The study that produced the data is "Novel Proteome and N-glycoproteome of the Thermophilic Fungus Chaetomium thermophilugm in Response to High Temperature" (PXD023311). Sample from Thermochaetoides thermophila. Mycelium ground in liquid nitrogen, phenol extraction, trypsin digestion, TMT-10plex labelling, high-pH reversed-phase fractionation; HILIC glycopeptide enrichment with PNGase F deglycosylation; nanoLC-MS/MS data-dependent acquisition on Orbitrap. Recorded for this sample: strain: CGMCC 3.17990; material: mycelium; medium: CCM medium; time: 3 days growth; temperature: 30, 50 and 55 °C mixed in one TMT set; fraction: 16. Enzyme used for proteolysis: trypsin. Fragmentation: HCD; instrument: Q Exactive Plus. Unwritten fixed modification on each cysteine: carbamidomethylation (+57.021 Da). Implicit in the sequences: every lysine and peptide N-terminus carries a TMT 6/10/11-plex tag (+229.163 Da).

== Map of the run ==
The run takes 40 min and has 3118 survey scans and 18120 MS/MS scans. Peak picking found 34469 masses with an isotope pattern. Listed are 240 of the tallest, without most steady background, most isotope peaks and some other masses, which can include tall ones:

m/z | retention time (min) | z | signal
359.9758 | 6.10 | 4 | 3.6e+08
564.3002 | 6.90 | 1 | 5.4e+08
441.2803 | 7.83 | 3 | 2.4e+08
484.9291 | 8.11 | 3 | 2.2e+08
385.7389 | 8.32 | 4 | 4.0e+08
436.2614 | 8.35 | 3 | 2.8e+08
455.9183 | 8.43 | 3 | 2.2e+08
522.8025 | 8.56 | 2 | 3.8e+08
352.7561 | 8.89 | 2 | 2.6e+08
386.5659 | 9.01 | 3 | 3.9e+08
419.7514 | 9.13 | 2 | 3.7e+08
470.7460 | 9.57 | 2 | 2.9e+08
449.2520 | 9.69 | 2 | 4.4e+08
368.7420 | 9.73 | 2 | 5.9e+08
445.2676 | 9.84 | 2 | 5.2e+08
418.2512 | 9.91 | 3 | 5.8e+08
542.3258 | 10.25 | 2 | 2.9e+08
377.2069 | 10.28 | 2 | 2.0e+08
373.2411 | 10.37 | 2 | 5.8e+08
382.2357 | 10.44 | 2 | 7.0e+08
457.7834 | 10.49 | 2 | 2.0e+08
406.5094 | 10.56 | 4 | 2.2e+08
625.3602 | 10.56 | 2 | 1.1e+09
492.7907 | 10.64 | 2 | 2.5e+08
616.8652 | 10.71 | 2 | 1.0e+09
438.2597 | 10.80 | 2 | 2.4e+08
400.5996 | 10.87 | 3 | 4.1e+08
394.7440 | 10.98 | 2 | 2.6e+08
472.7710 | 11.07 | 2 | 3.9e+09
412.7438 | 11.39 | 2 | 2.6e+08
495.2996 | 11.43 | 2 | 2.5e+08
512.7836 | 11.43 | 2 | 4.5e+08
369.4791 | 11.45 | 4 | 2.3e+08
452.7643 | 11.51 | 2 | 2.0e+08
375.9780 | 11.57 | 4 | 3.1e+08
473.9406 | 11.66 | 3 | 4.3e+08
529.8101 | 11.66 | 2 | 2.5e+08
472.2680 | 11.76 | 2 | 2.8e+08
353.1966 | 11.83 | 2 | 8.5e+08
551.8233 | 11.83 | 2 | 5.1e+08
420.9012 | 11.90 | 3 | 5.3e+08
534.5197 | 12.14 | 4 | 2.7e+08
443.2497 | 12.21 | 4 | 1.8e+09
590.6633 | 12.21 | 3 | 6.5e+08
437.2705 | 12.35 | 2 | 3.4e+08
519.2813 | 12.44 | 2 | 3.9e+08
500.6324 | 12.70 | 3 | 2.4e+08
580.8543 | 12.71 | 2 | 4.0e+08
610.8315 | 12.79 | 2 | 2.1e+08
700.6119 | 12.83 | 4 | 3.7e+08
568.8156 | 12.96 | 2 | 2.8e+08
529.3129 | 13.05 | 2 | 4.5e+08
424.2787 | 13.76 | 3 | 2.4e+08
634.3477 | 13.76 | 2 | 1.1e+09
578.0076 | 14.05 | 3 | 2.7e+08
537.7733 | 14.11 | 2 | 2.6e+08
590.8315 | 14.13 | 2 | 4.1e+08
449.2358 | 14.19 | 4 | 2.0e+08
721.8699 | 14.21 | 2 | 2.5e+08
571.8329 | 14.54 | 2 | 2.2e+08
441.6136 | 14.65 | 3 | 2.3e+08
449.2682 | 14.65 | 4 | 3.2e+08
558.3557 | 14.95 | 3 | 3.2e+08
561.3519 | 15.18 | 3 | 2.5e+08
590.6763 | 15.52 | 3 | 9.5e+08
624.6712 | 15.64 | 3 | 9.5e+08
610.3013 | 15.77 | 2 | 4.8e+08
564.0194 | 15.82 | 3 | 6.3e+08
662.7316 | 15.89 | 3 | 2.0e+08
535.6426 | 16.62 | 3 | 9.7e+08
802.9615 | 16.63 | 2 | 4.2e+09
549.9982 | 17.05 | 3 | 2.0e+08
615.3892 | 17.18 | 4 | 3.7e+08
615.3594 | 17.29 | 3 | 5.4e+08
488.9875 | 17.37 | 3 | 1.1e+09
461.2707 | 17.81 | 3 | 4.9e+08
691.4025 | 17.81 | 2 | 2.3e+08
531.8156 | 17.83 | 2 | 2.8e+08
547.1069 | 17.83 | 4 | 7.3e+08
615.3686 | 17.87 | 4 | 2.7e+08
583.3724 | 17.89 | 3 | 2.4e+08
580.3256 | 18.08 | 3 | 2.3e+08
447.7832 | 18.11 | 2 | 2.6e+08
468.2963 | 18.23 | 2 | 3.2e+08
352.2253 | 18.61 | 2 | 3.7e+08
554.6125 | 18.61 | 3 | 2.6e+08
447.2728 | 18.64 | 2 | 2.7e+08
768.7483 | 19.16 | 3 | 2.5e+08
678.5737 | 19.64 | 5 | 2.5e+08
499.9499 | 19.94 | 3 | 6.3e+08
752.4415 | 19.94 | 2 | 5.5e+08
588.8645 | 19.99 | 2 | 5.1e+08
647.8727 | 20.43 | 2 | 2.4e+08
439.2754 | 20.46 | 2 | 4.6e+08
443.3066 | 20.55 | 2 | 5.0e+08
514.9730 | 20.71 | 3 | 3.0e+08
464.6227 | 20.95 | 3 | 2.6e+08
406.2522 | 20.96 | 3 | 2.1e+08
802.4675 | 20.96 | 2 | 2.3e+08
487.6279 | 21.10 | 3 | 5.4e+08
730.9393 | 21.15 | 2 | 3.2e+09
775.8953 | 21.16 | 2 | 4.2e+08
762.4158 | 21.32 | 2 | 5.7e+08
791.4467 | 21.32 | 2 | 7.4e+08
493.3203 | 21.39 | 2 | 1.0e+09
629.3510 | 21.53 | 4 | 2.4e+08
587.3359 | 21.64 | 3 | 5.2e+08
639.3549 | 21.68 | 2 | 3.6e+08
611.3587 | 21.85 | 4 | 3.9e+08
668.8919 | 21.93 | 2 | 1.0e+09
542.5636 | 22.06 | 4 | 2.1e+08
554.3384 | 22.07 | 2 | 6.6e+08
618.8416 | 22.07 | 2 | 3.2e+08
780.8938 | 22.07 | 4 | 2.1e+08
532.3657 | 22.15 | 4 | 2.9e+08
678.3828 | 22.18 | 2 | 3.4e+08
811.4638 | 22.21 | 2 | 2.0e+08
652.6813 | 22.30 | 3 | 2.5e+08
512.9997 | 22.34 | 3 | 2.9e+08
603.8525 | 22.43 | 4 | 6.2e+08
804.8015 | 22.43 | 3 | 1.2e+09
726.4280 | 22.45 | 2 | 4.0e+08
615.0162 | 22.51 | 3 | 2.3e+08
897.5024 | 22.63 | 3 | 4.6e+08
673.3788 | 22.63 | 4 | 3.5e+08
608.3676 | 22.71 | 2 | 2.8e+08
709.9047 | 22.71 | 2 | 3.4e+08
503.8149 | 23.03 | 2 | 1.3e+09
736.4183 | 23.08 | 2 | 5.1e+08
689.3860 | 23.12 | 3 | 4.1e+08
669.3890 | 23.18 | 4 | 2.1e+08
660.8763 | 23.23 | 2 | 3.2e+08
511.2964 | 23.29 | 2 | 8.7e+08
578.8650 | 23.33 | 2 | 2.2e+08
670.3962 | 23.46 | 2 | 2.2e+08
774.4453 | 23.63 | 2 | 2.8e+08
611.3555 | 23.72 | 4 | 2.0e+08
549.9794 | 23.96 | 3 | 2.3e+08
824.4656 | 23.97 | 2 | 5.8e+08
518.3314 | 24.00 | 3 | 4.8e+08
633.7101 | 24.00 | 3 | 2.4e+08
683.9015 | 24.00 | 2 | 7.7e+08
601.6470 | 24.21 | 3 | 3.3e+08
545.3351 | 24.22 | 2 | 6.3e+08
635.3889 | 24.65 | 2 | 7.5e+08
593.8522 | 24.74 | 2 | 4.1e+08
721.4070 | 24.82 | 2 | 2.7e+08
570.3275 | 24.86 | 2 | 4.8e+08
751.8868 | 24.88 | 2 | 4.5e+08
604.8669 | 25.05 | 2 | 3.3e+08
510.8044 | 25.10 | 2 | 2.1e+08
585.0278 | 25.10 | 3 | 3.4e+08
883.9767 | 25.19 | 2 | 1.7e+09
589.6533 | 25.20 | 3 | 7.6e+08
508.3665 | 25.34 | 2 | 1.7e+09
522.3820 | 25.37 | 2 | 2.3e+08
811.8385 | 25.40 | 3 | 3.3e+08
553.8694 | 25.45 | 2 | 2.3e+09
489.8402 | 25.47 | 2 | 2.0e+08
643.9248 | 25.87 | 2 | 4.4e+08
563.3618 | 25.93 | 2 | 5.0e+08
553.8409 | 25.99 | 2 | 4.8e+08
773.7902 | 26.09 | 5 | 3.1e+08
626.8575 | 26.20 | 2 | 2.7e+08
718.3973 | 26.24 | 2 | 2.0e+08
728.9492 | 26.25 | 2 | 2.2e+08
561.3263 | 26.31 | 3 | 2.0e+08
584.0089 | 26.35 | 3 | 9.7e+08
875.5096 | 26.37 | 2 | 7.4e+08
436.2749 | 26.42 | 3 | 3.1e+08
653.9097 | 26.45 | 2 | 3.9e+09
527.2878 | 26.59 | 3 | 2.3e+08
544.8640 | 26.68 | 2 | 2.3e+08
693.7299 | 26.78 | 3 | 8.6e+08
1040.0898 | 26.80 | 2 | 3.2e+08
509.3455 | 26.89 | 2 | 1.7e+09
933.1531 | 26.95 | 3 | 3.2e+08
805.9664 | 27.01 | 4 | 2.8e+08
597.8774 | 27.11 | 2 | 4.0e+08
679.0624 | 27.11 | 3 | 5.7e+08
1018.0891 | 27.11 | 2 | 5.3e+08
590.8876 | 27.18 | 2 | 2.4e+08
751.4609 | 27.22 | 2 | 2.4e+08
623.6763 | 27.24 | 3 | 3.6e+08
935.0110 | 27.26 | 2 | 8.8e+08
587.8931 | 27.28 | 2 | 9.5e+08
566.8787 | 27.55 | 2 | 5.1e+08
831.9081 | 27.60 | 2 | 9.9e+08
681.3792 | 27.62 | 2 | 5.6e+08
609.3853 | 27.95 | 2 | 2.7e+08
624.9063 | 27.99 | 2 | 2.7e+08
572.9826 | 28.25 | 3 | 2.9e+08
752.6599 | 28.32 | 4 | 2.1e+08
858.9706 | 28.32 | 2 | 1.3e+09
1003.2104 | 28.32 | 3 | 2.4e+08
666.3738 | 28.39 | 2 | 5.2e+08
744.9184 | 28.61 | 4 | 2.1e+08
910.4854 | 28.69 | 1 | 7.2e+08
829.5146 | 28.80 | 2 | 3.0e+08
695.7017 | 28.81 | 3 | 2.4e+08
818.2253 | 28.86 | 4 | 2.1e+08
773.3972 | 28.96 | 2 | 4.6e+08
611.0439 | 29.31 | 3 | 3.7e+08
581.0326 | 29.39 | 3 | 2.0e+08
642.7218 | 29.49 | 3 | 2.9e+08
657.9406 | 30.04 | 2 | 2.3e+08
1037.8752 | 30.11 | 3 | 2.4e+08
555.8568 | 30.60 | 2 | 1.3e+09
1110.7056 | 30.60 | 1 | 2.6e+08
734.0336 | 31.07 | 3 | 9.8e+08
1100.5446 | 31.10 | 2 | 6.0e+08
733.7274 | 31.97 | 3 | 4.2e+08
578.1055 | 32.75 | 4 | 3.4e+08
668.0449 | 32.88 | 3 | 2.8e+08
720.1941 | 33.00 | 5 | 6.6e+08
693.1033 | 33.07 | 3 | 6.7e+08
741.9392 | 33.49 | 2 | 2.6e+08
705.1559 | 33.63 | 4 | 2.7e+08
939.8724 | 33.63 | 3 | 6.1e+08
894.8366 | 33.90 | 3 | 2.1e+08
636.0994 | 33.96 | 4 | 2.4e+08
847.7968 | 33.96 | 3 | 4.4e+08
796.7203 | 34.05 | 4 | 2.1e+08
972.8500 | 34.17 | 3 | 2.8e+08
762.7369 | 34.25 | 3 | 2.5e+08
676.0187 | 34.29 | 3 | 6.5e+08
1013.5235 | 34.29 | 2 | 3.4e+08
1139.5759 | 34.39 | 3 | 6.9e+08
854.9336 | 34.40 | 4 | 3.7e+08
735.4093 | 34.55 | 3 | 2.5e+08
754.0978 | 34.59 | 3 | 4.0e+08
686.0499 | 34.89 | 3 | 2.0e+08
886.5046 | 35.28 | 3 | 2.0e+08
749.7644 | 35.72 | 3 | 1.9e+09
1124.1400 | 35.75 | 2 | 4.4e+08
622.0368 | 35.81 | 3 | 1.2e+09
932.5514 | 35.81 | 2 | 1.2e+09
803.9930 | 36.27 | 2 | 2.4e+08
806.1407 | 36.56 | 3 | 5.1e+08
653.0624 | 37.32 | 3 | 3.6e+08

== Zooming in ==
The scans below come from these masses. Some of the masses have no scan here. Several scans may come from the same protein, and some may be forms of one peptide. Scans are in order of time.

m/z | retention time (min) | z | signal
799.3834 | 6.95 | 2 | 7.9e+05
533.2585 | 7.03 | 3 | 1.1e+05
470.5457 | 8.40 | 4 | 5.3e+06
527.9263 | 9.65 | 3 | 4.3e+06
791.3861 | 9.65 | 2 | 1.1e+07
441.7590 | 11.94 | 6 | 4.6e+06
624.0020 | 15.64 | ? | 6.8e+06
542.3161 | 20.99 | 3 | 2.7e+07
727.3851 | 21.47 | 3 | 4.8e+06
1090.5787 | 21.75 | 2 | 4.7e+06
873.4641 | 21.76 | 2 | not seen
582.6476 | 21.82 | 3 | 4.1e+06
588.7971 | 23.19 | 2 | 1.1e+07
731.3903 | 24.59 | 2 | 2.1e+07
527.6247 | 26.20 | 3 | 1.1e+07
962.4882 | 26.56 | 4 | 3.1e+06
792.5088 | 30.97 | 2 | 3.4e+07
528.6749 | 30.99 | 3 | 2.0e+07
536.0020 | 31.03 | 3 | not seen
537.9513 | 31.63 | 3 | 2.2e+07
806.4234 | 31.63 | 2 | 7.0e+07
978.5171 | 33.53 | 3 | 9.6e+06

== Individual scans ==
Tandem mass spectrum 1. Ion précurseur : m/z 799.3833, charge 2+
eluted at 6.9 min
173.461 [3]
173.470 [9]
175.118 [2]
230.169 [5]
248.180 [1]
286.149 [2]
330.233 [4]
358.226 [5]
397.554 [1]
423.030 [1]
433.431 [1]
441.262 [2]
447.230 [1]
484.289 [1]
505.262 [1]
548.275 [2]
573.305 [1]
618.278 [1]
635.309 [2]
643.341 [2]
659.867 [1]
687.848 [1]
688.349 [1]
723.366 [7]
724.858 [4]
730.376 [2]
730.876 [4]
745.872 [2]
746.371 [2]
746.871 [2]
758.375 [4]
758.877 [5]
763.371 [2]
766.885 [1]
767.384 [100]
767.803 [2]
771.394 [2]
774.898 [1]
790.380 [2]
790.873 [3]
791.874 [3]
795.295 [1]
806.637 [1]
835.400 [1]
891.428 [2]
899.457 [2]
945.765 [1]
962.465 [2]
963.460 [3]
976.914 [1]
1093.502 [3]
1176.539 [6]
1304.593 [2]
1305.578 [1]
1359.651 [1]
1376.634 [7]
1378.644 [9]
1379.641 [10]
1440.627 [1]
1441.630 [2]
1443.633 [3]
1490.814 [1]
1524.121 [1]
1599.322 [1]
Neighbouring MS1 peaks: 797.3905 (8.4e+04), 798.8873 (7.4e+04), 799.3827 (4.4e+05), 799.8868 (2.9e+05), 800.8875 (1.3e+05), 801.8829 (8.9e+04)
Top candidate: QM[Oxidation]MAQQSTGSGAR
Estimated confidence: highly likely, 90%
Fragment matches: y1+ (175.118), cleaved tag (230.169), y3-NH3+ (286.149), a1+ (330.233), b1+ (358.226), b2-CH4SO+ (441.262), y5+ (447.230), b2+ (505.262), y6+ (548.275), y7-NH3+ (618.278), y7+ (635.309), b4-CH4SO+ (643.341), y8+ (763.371), parent-CH4SO++ (767.384), parent-H2O++ (790.380), parent-NH3++ (790.873), b5+ (835.400), y9+ (891.428), b6-CH4SO+ (899.457), y10+ (962.465), b6+ (963.460), y11+ (1093.502), y12-CH4SO+ (1176.539), b12-CH4SO+ (1359.651)

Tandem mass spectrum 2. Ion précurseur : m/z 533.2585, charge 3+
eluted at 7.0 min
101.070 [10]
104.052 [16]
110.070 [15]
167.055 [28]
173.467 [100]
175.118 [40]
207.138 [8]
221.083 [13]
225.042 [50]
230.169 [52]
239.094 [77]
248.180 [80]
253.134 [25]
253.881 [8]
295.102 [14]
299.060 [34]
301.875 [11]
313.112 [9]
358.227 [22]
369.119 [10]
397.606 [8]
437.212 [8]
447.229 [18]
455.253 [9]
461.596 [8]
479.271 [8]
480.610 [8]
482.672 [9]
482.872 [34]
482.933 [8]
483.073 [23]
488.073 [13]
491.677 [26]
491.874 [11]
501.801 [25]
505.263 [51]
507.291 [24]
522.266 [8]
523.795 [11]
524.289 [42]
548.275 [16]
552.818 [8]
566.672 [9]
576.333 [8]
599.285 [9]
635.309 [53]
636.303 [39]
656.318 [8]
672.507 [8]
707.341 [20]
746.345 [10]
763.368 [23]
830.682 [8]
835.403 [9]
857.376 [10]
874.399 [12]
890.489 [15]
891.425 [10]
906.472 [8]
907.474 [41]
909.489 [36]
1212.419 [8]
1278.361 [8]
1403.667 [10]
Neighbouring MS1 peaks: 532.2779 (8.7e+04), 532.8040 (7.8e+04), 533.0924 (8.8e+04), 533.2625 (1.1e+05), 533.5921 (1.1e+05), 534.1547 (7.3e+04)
The same neutral mass as scan 1, in a different charge state and at about the same time. The peaks in common include that scan's b2+, b5+, y1+, y5+, y6+, y7+, y8+ and y9+.
Top candidate: QM[Oxidation]MAQQSTGSGAR
Estimated confidence: almost certain, 99%
Fragment matches: immonium Q (101.070), immonium M (104.052), y1+ (175.118), cleaved tag (230.169), b1+ (358.227), y9-H2O++ (437.212), y5+ (447.229), b2+ (505.263), y6+ (548.275), y7+ (635.309), b3+ (636.303), b4+ (707.341), y8-NH3+ (746.345), y8+ (763.368), b5+ (835.403), y9-NH3+ (874.399), y9+ (891.425)

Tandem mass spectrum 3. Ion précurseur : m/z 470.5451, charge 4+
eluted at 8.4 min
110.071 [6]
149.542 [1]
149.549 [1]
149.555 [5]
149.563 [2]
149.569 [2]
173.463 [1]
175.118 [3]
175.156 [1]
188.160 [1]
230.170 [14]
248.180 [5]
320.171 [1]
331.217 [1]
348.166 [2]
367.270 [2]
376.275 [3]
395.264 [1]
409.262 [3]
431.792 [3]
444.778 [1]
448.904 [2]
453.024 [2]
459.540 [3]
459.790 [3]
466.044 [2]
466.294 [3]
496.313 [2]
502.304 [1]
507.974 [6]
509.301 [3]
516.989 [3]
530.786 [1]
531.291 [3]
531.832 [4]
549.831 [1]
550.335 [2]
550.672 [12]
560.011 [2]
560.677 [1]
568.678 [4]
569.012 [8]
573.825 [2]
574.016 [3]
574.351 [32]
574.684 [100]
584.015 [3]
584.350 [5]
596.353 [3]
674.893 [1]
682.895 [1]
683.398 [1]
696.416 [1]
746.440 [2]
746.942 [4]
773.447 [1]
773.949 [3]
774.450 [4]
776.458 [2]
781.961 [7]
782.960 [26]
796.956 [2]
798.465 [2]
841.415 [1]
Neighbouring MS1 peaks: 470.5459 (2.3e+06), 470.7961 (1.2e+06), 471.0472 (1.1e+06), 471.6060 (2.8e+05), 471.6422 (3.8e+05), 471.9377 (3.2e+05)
Top candidate: TKEAEEKK
Estimated confidence: highly likely, 90%
Fragment matches: cleaved tag (230.170), b1+ (331.217), y2++ (367.270), y1+ (376.275), b3++ (409.262), y3++ (431.792), b4++ (444.778), parent-H2O++++ (466.044), parent-NH3++++ (466.294), y4++ (496.313), b5++ (509.301), y7+++ (516.989), y5++ (531.832), b6++ (573.825), y6++ (596.353)

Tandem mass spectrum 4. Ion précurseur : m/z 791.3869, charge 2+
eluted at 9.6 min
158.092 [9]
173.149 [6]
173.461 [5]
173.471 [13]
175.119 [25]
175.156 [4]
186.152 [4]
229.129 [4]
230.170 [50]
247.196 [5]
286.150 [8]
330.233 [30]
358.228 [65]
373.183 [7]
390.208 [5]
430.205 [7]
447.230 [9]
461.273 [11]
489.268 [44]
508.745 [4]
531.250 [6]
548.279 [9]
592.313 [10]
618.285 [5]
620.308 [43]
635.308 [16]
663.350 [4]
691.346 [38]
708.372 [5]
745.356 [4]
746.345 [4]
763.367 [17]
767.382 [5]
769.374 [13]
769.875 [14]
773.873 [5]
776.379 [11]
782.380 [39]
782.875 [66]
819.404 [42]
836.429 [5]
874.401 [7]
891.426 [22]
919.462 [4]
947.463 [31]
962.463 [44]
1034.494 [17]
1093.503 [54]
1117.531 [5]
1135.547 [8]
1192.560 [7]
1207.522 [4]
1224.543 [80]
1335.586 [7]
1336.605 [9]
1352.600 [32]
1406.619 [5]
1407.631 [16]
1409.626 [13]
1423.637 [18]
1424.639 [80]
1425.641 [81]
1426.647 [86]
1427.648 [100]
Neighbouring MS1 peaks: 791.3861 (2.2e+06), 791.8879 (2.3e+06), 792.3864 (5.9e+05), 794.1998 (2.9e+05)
Compared with scan 1, the neutral mass is about 15.99 Da lighter. Shared peaks include scan 1's y1+, y5+, y6+, y7+, y8+, y9+, y10+ and y11+. Shifted by that mass: that scan's b2+ to 489.268, b5+ to 819.404, b6+ to 947.463.
Top candidate: QMMAQQSTGSGAR
Estimated confidence: almost certain, 99%
Fragment matches: y1-NH3+ (158.092), y1+ (175.119), y2-NH3+ (229.129), cleaved tag (230.170), y3-NH3+ (286.150), a1+ (330.233), b1+ (358.228), y4-NH3+ (373.183), y4+ (390.208), y5-NH3+ (430.205), y5+ (447.230), a2+ (461.273), b2+ (489.268), y6-NH3+ (531.250), y6+ (548.279), a3+ (592.313), y7-NH3+ (618.285), b3+ (620.308), y7+ (635.308), a4+ (663.350), b4+ (691.346), y8-H2O+ (745.356), y8-NH3+ (746.345), y8+ (763.367), parent-H2O++ (782.380), parent-NH3++ (782.875), b5+ (819.404), y9-NH3+ (874.401), y9+ (891.426), a6+ (919.462), b6+ (947.463), y10+ (962.463), b7+ (1034.494), y11+ (1093.503), b8-H2O+ (1117.531), b8+ (1135.547), b9+ (1192.560), y12-NH3+ (1207.522), y12+ (1224.543), b11+ (1336.605)

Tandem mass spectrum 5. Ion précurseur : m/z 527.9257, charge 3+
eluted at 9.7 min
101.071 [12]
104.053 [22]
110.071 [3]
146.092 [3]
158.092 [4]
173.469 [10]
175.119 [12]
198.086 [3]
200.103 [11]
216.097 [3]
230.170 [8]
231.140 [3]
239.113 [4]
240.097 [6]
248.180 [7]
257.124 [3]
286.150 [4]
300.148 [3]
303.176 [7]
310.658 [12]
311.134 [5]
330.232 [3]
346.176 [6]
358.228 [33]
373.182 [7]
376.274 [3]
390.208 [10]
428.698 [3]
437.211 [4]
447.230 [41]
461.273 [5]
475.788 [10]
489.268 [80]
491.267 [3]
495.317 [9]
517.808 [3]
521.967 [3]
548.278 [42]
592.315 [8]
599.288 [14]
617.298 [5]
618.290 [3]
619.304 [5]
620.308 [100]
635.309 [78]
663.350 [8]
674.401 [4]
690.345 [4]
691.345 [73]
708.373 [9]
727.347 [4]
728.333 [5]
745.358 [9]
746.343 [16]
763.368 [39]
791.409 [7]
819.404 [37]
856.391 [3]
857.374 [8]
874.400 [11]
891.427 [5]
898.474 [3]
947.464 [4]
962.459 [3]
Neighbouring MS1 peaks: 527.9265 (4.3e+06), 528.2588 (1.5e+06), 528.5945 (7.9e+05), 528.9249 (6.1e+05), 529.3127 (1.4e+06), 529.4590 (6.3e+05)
The same neutral mass as scan 4, in a different charge state and at about the same time. The peaks in common include scan 4's y1+, y4+, y5+, y6+, y7+, y8+, y9+ and y10+.
Top candidate: QMMAQQSTGSGAR
Estimated confidence: almost certain, 99%
Fragment matches: immonium Q (101.071), immonium M (104.053), y1-NH3+ (158.092), y1+ (175.119), int QS-H2O (198.086), int AQ (200.103), int QS (216.097), cleaved tag (230.170), int QQ (257.124), y3-NH3+ (286.150), y3+ (303.176), a1+ (330.232), b1+ (358.228), y4-NH3+ (373.182), y4+ (390.208), y9-H2O++ (437.211), y5+ (447.230), a2+ (461.273), b2+ (489.268), y6+ (548.278), a3+ (592.315), y7-H2O+ (617.298), b3+ (620.308), y7+ (635.309), a4+ (663.350), b4+ (691.345), y8-H2O+ (745.358), y8-NH3+ (746.343), y8+ (763.368), a5+ (791.409), b5+ (819.404), y9-NH3+ (874.400), y9+ (891.427), b6+ (947.464), y10+ (962.459)

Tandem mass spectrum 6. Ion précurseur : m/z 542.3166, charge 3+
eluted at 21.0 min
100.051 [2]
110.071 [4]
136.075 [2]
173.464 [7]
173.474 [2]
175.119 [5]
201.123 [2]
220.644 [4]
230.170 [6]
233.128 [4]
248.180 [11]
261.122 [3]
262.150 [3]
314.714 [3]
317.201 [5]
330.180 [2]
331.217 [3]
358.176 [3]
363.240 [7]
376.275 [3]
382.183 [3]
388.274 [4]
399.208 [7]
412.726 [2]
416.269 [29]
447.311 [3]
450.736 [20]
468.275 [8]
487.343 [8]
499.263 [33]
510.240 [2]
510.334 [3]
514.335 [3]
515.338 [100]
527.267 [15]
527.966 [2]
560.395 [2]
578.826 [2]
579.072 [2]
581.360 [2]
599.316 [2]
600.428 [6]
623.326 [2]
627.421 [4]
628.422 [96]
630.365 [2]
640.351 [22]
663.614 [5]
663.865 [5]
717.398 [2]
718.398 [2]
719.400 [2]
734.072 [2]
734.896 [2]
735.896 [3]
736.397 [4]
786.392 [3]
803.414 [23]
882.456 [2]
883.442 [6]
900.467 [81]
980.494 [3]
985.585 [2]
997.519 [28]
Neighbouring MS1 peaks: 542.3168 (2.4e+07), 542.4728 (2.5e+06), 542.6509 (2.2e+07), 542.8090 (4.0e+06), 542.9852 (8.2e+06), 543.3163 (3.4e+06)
Top candidate: SVVLPPYLQHSR
Estimated confidence: almost certain, 99%
Fragment matches: immonium H (110.071), immonium Y (136.075), y1+ (175.119), cleaved tag (230.170), int PY-CO (233.128), int PY (261.122), y2+ (262.150), b1+ (317.201), int PPY (358.176), y3-NH3+ (382.183), a2+ (388.274), y3+ (399.208), b2+ (416.269), y7++ (450.736), a3+ (487.343), y8++ (499.263), y4-NH3+ (510.240), b3+ (515.338), y4+ (527.267), int PPYLQ (599.316), a4+ (600.428), y5-NH3+ (623.326), b4+ (628.422), y5+ (640.351), b11-NH3++ (717.398), y6-NH3+ (786.392), y6+ (803.414), y7-H2O+ (882.456), y7-NH3+ (883.442), y7+ (900.467), y8-NH3+ (980.494), b7+ (985.585), y8+ (997.519)

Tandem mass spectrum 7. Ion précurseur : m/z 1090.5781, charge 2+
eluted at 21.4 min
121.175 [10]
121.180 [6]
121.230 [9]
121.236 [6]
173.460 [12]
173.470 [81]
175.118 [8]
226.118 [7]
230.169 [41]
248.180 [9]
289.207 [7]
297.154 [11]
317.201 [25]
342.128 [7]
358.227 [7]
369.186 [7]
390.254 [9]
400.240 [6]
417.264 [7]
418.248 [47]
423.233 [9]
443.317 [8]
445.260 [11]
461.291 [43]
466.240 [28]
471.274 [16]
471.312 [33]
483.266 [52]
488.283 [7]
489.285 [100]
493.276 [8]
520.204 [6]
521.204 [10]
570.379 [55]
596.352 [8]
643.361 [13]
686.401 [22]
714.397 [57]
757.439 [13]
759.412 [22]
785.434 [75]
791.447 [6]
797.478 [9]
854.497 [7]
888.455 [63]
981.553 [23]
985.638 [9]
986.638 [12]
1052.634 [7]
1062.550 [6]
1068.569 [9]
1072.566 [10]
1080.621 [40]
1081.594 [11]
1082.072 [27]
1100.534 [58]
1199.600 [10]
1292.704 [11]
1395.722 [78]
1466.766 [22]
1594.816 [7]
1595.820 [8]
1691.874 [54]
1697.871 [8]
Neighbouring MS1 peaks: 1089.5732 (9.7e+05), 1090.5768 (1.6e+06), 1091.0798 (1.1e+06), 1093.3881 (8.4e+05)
Top candidate: STAPGAAPVVPDEYLPPNR
Estimated confidence: almost certain, 99%
Fragment matches: y1+ (175.118), int APG (226.118), cleaved tag (230.169), a1+ (289.207), int APGA (297.154), b1+ (317.201), int PDE (342.128), y3-NH3+ (369.186), a2+ (390.254), b2-H2O+ (400.240), b2+ (418.248), a3+ (461.291), y4-NH3+ (466.240), b3-H2O+ (471.274), y4+ (483.266), b3+ (489.285), int PGAAPV (493.276), y5+ (596.352), b5+ (643.361), a6+ (686.401), b6+ (714.397), a7+ (757.439), y6+ (759.412), b7+ (785.434), y7+ (888.455), b9+ (981.553), a10+ (1052.634), b10+ (1080.621), parent-NH3++ (1082.072), y9+ (1100.534), y10+ (1199.600), b12+ (1292.704), y12+ (1395.722), y13+ (1466.766), y15+ (1594.816), y15+ isotope (1595.820), y16+ (1691.874)

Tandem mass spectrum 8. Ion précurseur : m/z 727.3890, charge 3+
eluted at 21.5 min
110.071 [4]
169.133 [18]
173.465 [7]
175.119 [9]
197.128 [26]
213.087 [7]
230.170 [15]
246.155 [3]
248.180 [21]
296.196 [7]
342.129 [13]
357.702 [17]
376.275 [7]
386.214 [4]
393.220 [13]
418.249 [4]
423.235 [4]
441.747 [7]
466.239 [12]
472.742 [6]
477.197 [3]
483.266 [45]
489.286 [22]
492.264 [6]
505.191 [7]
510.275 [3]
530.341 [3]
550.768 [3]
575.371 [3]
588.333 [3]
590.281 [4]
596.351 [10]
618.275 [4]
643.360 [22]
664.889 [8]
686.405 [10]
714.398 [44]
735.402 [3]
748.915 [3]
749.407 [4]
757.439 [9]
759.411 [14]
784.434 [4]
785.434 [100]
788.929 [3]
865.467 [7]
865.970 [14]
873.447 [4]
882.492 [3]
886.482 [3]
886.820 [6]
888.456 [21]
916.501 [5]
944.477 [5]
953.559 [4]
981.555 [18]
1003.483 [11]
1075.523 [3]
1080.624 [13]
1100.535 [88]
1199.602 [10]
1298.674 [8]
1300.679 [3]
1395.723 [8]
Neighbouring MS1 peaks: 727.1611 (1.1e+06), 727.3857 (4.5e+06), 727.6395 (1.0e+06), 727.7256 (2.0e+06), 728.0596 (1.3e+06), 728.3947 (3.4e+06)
The same neutral mass as scan 7, at another charge and at about the same time. Recurring here: scan 7's y1+, y4+, y5+, y6+, y7+, y9+, y10+ and y12+.
Top candidate: STAPGAAPVVPDEYLPPNR
Estimated confidence: almost certain, 99%
Fragment matches: int PV-CO (169.133), y1+ (175.119), int PV (197.128), int PD (213.087), cleaved tag (230.170), int PVV (296.196), int PDE (342.129), y3+ (386.214), b2+ (418.249), y4-NH3+ (466.239), y4+ (483.266), b3+ (489.286), int PDEY (505.191), y9++ (550.768), y5+ (596.351), int PDEYL (618.275), b5+ (643.360), a6+ (686.405), b6+ (714.398), a7+ (757.439), y6+ (759.411), b7+ (785.434), y17-NH3++ (873.447), b8+ (882.492), y7+ (888.456), a9+ (953.559), b9+ (981.555), y8+ (1003.483), b10+ (1080.624), y9+ (1100.535), y10+ (1199.602), y11+ (1298.674), y12+ (1395.723)

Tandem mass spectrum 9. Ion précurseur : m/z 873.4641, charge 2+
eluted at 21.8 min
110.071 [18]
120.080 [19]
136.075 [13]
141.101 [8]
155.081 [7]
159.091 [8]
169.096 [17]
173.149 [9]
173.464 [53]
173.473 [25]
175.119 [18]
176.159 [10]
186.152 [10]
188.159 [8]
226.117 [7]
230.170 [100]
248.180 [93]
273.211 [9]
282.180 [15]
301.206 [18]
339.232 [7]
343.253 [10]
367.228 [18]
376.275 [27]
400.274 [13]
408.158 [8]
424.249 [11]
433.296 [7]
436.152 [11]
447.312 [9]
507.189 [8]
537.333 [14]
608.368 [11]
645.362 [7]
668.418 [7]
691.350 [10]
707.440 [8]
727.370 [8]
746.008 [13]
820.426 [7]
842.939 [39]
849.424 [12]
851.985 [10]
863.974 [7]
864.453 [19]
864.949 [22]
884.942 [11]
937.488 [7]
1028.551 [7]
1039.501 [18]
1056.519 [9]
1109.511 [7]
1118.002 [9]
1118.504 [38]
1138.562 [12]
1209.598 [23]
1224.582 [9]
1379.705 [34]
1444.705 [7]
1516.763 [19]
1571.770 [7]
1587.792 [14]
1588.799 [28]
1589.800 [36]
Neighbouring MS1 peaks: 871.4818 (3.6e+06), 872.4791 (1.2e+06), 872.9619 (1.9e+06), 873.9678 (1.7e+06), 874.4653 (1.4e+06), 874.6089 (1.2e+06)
Top candidate: HGIAVFNSPFANSR
Estimated confidence: almost certain, 99%
Fragment matches: immonium H (110.071), immonium F (120.080), y1+ (175.119), cleaved tag (230.170), a1+ (339.232), b1+ (367.228), b2+ (424.249), b3+ (537.333), b4+ (608.368), y6+ (691.350), b5+ (707.440), parent-H2O++ (864.453), parent-NH3++ (864.949), y9+ (1039.501), y10+ (1138.562), y11+ (1209.598), y13+ (1379.705)

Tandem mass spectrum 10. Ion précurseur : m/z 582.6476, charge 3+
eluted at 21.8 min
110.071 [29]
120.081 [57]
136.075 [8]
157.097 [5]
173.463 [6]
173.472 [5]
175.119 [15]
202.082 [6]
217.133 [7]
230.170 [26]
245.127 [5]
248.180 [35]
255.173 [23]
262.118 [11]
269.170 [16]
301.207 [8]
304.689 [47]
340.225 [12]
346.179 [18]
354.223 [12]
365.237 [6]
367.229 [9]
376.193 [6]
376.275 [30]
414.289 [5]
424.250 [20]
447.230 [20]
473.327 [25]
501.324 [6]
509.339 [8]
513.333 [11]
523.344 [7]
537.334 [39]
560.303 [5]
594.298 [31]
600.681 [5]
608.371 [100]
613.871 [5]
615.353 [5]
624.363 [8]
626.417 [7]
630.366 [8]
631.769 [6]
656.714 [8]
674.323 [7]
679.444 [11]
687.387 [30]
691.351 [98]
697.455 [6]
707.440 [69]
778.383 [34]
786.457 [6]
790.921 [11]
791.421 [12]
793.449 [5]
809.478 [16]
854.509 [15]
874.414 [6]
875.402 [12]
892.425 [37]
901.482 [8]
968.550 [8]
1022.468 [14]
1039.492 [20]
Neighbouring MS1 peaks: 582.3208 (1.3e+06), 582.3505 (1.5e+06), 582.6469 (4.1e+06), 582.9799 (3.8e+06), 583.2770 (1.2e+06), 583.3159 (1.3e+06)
The same neutral mass as scan 9, in a different charge state and at about the same time. Recurring here: scan 9's b1+, b2+, b3+, b4+, b5+, y1+, y6+ and y9+.
Top candidate: HGIAVFNSPFANSR
Estimated confidence: almost certain, 99%
Fragment matches: immonium H (110.071), immonium F (120.081), y1+ (175.119), int NS (202.082), cleaved tag (230.170), y2-NH3+ (245.127), int FN (262.118), b3++ (269.170), b4++ (304.689), y6++ (346.179), b5++ (354.223), b1+ (367.229), y3+ (376.193), b2+ (424.250), y4+ (447.230), a3+ (509.339), b3+ (537.334), y5+ (594.298), b4+ (608.371), y6-NH3+ (674.323), a5+ (679.444), y6+ (691.351), b5+ (707.440), y7+ (778.383), b6+ (854.509), y8-H2O+ (874.414), y8-NH3+ (875.402), y8+ (892.425), b7+ (968.550), y9-NH3+ (1022.468), y9+ (1039.492)

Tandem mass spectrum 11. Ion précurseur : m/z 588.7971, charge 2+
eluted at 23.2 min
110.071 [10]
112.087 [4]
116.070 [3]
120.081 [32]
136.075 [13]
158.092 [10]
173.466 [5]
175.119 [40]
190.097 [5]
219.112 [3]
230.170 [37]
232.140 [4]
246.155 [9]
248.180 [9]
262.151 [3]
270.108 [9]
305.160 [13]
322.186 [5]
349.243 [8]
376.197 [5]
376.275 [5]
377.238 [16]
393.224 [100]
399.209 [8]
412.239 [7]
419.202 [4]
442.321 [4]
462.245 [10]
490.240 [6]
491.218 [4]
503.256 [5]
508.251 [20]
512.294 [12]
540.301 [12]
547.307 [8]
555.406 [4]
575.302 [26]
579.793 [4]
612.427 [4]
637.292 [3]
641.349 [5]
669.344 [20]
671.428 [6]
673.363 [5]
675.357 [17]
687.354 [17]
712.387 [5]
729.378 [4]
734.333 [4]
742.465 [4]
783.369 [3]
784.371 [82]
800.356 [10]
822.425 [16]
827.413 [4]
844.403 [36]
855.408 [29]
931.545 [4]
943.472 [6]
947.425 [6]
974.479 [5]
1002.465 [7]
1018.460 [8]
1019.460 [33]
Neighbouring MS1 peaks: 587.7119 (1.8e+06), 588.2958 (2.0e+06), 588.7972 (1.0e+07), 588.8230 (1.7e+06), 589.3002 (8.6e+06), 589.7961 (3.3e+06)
Top candidate: FYEN[Deamidated]AFR
Estimated confidence: almost certain, 99%
Fragment matches: immonium R-NH3 (112.087), immonium F (120.081), immonium Y (136.075), y1-NH3+ (158.092), y1+ (175.119), int AF (219.112), cleaved tag (230.170), y2-NH3+ (305.160), y2+ (322.186), a1+ (349.243), y3-NH3+ (376.197), b1+ (377.238), y3+ (393.224), y4-H2O+ (490.240), y4+ (508.251), b2+ (540.301), parent-H2O++ (579.793), y5+ (637.292), a3+ (641.349), b3+ (669.344), b4+ (784.371), y6+ (800.356), a5+ (827.413), b5+ (855.408)

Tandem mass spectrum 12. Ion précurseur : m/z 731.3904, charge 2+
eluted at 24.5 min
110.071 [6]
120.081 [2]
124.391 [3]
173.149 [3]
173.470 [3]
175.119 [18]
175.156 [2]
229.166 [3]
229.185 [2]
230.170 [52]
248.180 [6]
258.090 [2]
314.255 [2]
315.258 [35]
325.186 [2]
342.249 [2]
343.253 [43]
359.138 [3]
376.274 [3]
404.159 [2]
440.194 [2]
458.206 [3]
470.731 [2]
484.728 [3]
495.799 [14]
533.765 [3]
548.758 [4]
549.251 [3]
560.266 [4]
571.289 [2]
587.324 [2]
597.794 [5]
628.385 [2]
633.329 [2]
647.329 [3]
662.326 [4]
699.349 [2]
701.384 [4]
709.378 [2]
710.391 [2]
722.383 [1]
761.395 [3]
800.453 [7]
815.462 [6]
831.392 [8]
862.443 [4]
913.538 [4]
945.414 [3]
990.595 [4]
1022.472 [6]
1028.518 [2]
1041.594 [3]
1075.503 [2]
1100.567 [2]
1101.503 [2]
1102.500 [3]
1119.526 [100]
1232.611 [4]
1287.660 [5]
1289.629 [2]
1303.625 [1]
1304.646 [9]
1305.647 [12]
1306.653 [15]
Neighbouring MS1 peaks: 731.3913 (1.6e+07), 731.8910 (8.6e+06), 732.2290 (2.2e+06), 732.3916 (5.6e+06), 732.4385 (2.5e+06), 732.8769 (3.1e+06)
Top candidate: IPCTVLQMDR
Estimated confidence: almost certain, 99%
Fragment matches: y1+ (175.119), cleaved tag (230.170), int PC (258.090), a1+ (315.258), b1+ (343.253), int PCT (359.138), y3-NH3+ (404.159), int PCTV (458.206), y9++ (560.266), int PCTVL (571.289), y5+ (662.326), int PCTVLQ (699.349), b4+ (701.384), parent-H2O++ (722.383), y6+ (761.395), b5+ (800.453), y7+ (862.443), b6+ (913.538), y8+ (1022.472), b7+ (1041.594), y9-NH3+ (1102.500), y9+ (1119.526), b9+ (1287.660)

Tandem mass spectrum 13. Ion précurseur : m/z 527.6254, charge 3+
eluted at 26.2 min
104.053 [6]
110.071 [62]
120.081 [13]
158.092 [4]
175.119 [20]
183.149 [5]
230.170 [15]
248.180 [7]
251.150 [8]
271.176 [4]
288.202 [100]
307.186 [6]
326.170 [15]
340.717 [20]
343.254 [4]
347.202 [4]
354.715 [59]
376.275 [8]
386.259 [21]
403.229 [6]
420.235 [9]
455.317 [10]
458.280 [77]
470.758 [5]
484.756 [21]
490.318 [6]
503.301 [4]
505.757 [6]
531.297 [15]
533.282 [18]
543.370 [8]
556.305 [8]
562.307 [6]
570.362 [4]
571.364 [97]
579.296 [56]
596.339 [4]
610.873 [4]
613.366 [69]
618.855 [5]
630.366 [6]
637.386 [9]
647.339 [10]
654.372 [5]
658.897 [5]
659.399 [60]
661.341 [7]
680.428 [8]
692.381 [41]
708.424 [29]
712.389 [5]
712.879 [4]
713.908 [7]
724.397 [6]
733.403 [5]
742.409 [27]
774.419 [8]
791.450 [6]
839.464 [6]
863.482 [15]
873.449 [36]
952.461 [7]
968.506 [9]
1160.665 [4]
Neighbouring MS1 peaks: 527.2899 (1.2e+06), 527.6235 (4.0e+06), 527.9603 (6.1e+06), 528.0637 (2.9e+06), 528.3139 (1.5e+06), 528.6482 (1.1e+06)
Top candidate: LDLHMEPIDLR
Estimated confidence: almost certain, 99%
Fragment matches: immonium M (104.053), immonium H (110.071), y1-NH3+ (158.092), y1+ (175.119), cleaved tag (230.170), int LH (251.150), y2-NH3+ (271.176), y2+ (288.202), y5++ (307.186), int PID (326.170), b1+ (343.254), b4++ (354.715), y3+ (403.229), b5++ (420.235), b2+ (458.280), b6++ (484.756), y8++ (505.757), b7++ (533.282), a3+ (543.370), b3+ (571.364), y5-NH3+ (596.339), y5+ (613.366), b9++ (647.339), a4+ (680.428), b4+ (708.424), y6-H2O+ (724.397), y6+ (742.409), b5+ (839.464), y7+ (873.449), b6+ (968.506)

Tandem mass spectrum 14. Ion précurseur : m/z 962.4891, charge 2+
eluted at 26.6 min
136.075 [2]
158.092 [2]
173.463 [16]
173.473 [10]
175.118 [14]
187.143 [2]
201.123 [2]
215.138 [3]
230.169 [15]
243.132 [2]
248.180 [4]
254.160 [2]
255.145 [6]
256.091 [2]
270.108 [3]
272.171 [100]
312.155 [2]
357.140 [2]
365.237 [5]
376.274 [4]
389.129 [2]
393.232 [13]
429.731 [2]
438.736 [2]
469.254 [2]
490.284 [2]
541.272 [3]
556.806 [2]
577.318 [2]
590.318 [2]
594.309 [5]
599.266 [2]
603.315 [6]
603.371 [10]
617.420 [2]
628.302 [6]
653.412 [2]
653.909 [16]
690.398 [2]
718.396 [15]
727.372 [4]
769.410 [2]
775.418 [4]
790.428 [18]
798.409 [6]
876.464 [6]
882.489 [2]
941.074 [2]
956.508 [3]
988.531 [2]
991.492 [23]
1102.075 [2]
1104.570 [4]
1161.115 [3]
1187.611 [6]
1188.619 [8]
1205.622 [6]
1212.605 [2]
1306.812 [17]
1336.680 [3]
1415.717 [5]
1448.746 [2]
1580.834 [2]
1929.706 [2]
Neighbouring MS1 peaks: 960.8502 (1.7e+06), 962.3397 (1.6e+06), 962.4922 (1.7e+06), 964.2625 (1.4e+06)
Top candidate: no peptide assigned

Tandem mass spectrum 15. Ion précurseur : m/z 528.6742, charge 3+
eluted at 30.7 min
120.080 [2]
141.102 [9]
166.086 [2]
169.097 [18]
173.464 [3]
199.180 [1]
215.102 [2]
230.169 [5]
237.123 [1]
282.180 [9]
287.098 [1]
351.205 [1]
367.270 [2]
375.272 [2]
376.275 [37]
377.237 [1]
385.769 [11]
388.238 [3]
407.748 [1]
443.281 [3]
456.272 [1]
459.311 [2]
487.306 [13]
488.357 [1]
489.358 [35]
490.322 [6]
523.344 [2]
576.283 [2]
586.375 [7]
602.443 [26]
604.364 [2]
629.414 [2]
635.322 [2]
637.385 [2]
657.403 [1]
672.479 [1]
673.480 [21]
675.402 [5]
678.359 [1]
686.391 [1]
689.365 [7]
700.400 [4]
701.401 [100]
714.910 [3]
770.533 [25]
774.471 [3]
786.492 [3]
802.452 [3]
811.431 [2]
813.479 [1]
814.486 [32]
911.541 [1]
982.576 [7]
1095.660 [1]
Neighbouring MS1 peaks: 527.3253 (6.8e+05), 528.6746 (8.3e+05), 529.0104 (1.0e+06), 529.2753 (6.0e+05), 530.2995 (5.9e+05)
Top candidate: GTVVDIPALIK
Estimated confidence: almost certain, 99%
Fragment matches: int PA-CO (141.102), int PA (169.097), int VD (215.102), cleaved tag (230.169), int IPA (282.180), y1+ (376.275), y5++ (385.769), b2+ (388.238), a3+ (459.311), b3+ (487.306), y2+ (489.358), b4+ (586.375), y3+ (602.443), y4+ (673.480), b5+ (701.401), y5+ (770.533), a6+ (786.492), b6+ (814.486), b7+ (911.541), b8+ (982.576), b9+ (1095.660)

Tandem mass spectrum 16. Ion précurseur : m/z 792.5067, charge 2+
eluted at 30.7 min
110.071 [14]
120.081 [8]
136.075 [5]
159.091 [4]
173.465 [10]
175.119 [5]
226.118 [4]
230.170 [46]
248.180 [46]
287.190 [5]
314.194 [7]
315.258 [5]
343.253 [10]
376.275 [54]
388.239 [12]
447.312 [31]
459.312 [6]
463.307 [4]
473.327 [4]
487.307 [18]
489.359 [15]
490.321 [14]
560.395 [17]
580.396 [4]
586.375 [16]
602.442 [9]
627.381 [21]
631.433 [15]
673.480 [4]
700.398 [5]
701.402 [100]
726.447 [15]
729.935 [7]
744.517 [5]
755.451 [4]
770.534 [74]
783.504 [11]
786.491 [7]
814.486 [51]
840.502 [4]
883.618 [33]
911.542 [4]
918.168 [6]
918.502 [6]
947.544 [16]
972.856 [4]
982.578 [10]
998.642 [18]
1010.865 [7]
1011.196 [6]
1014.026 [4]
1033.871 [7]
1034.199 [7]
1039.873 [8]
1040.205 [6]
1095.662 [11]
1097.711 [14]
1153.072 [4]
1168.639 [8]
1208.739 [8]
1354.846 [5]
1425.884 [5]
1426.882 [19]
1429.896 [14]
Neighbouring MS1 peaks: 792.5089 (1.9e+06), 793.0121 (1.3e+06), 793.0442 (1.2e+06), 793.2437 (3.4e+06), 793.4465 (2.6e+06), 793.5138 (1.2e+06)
The same neutral mass as scan 15, at another charge and at about the same time. Recurring here: that scan's b7+, b8+, b9+, y1+, y2+, y3+, y4+ and y5+.
Top candidate: GTVVDIPALIK
Estimated confidence: almost certain, 99%
Fragment matches: cleaved tag (230.170), b1+ (287.190), y1+ (376.275), b2+ (388.239), a3+ (459.312), b3+ (487.307), y2+ (489.359), b4+ (586.375), y3+ (602.442), y4+ (673.480), b5+ (701.402), y5+ (770.534), parent-H2O++ (783.504), a6+ (786.491), b6+ (814.486), y6+ (883.618), b7+ (911.542), b8+ (982.578), y7+ (998.642), b9+ (1095.662), y8+ (1097.711), b10+ (1208.739)

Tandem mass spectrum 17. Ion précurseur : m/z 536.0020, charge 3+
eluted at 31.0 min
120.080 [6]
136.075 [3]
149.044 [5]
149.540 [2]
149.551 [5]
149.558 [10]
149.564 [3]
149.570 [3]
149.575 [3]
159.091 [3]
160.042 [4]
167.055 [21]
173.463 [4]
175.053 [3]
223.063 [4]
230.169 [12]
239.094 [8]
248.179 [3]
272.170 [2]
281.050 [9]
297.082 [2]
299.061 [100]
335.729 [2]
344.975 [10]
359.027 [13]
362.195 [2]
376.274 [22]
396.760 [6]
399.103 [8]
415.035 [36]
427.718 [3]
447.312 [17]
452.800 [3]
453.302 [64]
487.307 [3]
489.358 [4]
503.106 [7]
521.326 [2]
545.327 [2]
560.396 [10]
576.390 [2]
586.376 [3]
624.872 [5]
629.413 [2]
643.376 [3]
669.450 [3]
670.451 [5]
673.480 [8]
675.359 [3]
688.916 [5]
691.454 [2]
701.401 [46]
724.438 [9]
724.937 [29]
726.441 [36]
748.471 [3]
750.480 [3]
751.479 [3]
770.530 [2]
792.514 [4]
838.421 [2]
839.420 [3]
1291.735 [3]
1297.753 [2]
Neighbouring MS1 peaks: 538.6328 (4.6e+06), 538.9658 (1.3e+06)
Top candidate: no confident match

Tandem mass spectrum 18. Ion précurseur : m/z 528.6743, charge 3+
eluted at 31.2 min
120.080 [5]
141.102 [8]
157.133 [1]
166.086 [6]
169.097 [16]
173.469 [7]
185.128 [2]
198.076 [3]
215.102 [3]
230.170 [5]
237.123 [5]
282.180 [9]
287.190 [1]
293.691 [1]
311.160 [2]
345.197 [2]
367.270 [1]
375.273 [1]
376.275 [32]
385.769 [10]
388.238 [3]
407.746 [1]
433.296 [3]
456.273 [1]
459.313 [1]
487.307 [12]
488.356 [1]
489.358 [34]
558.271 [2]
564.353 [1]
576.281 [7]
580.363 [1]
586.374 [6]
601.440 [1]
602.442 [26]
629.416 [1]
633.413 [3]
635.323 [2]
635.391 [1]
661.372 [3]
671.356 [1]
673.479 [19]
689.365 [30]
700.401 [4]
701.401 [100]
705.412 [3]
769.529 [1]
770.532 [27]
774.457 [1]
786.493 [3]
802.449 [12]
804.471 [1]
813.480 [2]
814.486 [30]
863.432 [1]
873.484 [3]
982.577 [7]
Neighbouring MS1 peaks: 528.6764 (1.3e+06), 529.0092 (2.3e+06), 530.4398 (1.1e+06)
The same precursor as scan 15. Recurring here: that scan's b6+, b8+, y1+, y2+, y3+, y4+, y5+ and y5++.
Top candidate: GTVVDIPALIK
Estimated confidence: almost certain, 99%
Fragment matches: int PA-CO (141.102), int AL-CO (157.133), int PA (169.097), int AL (185.128), int VD (215.102), cleaved tag (230.170), int IPA (282.180), b1+ (287.190), y1+ (376.275), y5++ (385.769), b2+ (388.238), a3+ (459.313), b3+ (487.307), y2+ (489.358), b4+ (586.374), y3+ (602.442), y4+ (673.479), b5+ (701.401), y5+ (770.532), a6+ (786.493), b6+ (814.486), b8+ (982.577)

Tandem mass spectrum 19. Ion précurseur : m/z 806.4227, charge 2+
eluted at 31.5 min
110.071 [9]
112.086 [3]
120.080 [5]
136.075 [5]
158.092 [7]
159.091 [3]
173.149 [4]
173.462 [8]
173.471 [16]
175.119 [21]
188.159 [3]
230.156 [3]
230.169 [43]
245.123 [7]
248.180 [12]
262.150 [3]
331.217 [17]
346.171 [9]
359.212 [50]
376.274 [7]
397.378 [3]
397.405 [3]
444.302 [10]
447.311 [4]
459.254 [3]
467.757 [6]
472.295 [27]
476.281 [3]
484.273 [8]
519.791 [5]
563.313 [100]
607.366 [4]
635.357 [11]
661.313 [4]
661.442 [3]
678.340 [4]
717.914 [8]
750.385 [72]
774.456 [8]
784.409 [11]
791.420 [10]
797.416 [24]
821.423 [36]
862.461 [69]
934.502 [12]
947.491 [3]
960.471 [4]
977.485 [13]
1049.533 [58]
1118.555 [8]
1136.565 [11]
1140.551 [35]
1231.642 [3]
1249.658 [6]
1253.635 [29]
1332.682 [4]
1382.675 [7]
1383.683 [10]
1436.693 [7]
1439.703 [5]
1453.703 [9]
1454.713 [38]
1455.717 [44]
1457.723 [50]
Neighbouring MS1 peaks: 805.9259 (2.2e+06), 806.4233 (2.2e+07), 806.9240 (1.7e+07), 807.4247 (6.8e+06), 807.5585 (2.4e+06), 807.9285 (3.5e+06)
Top candidate: EIYDALDSLTSR
Estimated confidence: almost certain, 99%
Fragment matches: immonium R-NH3 (112.086), immonium Y (136.075), y1-NH3+ (158.092), y1+ (175.119), cleaved tag (230.169), y2-NH3+ (245.123), y2+ (262.150), a1+ (331.217), y3-NH3+ (346.171), b1+ (359.212), a2+ (444.302), y4-NH3+ (459.254), b2+ (472.295), y4+ (476.281), y5+ (563.313), a3+ (607.366), b3+ (635.357), y6-NH3+ (661.313), y6+ (678.340), b4+ (750.385), y7+ (791.420), parent-H2O++ (797.416), b5+ (821.423), y8+ (862.461), b6+ (934.502), y9+ (977.485), b7+ (1049.533), b8-H2O+ (1118.555), b8+ (1136.565), y10+ (1140.551), b9-H2O+ (1231.642), b9+ (1249.658), y11+ (1253.635), b10-H2O+ (1332.682)

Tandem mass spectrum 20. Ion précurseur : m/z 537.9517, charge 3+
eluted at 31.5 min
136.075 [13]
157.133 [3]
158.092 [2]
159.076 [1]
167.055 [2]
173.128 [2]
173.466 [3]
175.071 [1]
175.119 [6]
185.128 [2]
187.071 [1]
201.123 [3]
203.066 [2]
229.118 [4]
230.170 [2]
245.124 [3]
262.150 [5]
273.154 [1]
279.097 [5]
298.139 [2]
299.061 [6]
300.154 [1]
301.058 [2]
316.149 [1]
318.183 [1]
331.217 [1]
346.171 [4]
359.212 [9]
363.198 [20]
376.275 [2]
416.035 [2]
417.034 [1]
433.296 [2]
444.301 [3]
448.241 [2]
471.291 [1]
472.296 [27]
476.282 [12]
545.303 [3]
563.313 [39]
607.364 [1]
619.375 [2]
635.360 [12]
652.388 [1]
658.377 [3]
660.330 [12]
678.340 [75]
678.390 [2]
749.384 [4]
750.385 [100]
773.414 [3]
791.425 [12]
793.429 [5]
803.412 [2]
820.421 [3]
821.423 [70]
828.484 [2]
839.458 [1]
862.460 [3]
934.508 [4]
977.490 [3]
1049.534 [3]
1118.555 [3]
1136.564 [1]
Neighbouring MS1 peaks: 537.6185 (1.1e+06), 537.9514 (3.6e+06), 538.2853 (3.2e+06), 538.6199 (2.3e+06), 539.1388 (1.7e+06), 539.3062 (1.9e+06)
The same neutral mass as scan 19, at another charge and at about the same time. Recurring here: scan 19's y1+, y2+, y4+, y5+, y6+, y7+, y8+ and y9+.
Top candidate: EIYDALDSLTSR
Estimated confidence: almost certain, 99%
Fragment matches: immonium Y (136.075), int AL-CO (157.133), y1-NH3+ (158.092), int DA-CO (159.076), int SL-CO (173.128), int DS-CO (175.071), y1+ (175.119), int AL (185.128), int DA (187.071), int SL (201.123), int DS (203.066), int LD (229.118), cleaved tag (230.170), y2-NH3+ (245.124), y2+ (262.150), y5-H2O++ (273.154), int YD (279.097), int LDS-H2O (298.139), int DAL (300.154), int LDS (316.149), a1+ (331.217), y3-NH3+ (346.171), b1+ (359.212), y3+ (363.198), a2+ (444.301), b2+ (472.296), y4+ (476.282), y5-H2O+ (545.303), y5+ (563.313), a3+ (607.364), b3+ (635.360), y6-H2O+ (660.330), y6+ (678.340), b4+ (750.385), y7-H2O+ (773.414), y7+ (791.425), a5+ (793.429), b5-H2O+ (803.412), b5+ (821.423), y8+ (862.460), b6+ (934.508), y9+ (977.490), b7+ (1049.534), b8-H2O+ (1118.555), b8+ (1136.564)

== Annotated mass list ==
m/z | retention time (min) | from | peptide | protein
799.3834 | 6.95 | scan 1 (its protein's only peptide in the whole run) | QM[Oxidation]MAQQSTGSGAR | Uncharacterized protein (G0SDL5) (rests on one peptide)
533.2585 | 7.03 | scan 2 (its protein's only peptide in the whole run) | QM[Oxidation]MAQQSTGSGAR | Uncharacterized protein (G0SDL5) (rests on one peptide)
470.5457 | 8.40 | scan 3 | TKEAEEKK | Methyltransferase-like protein (G0RZV9)
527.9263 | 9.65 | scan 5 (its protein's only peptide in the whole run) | QMMAQQSTGSGAR | Uncharacterized protein (G0SDL5) (rests on one peptide)
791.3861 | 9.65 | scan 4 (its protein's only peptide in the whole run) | QMMAQQSTGSGAR | Uncharacterized protein (G0SDL5) (rests on one peptide)
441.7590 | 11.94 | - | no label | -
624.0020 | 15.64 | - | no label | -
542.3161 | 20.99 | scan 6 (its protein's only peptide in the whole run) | SVVLPPYLQHSR | Putative asparagine-rich protein (G0S7Q7) (rests on one peptide)
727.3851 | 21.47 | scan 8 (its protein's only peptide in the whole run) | STAPGAAPVVPDEYLPPNR | RRM domain-containing protein (G0S622) (rests on one peptide)
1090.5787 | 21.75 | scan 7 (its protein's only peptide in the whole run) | STAPGAAPVVPDEYLPPNR | RRM domain-containing protein (G0S622) (rests on one peptide)
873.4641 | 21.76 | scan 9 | HGIAVFNSPFANSR | 2-oxoglutarate reductase (G0S7G7)
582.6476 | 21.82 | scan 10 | HGIAVFNSPFANSR | 2-oxoglutarate reductase (G0S7G7)
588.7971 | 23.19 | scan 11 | FYEN[Deamidated]AFR | Methyltransferase-like protein (G0RZV9)
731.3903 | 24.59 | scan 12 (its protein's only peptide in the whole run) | IPCTVLQMDR | Large ribosomal subunit protein uL3m (G0RZD0) (rests on one peptide)
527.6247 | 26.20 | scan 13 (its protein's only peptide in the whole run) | LDLHMEPIDLR | ADP-ribosylation factor GTPase-activating protein (G0SBP6) (rests on one peptide)
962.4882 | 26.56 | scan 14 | no label | -
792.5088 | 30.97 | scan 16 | GTVVDIPALIK | 2-oxoglutarate reductase (G0S7G7)
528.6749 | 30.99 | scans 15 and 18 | GTVVDIPALIK | 2-oxoglutarate reductase (G0S7G7)
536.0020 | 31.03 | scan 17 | no label | -
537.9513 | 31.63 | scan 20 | EIYDALDSLTSR | 2-oxoglutarate reductase (G0S7G7)
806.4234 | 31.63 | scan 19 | EIYDALDSLTSR | 2-oxoglutarate reductase (G0S7G7)
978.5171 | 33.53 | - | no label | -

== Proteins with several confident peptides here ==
- Scans 3 and 11: 2 peptides of Methyltransferase-like protein (CTHT_0004390, G0RZV9, Chaetomium thermophilum). These scans cover residues 2-9 and 195-201 of its 352 residues.
- Scans 9, 10, 15, 16, 18, 19 and 20: 3 peptides of 2-oxoglutarate reductase (CTHT_0028080, G0S7G7, Chaetomium thermophilum). These scans cover residues 151-164, 295-305 and 457-468 of its 475 residues.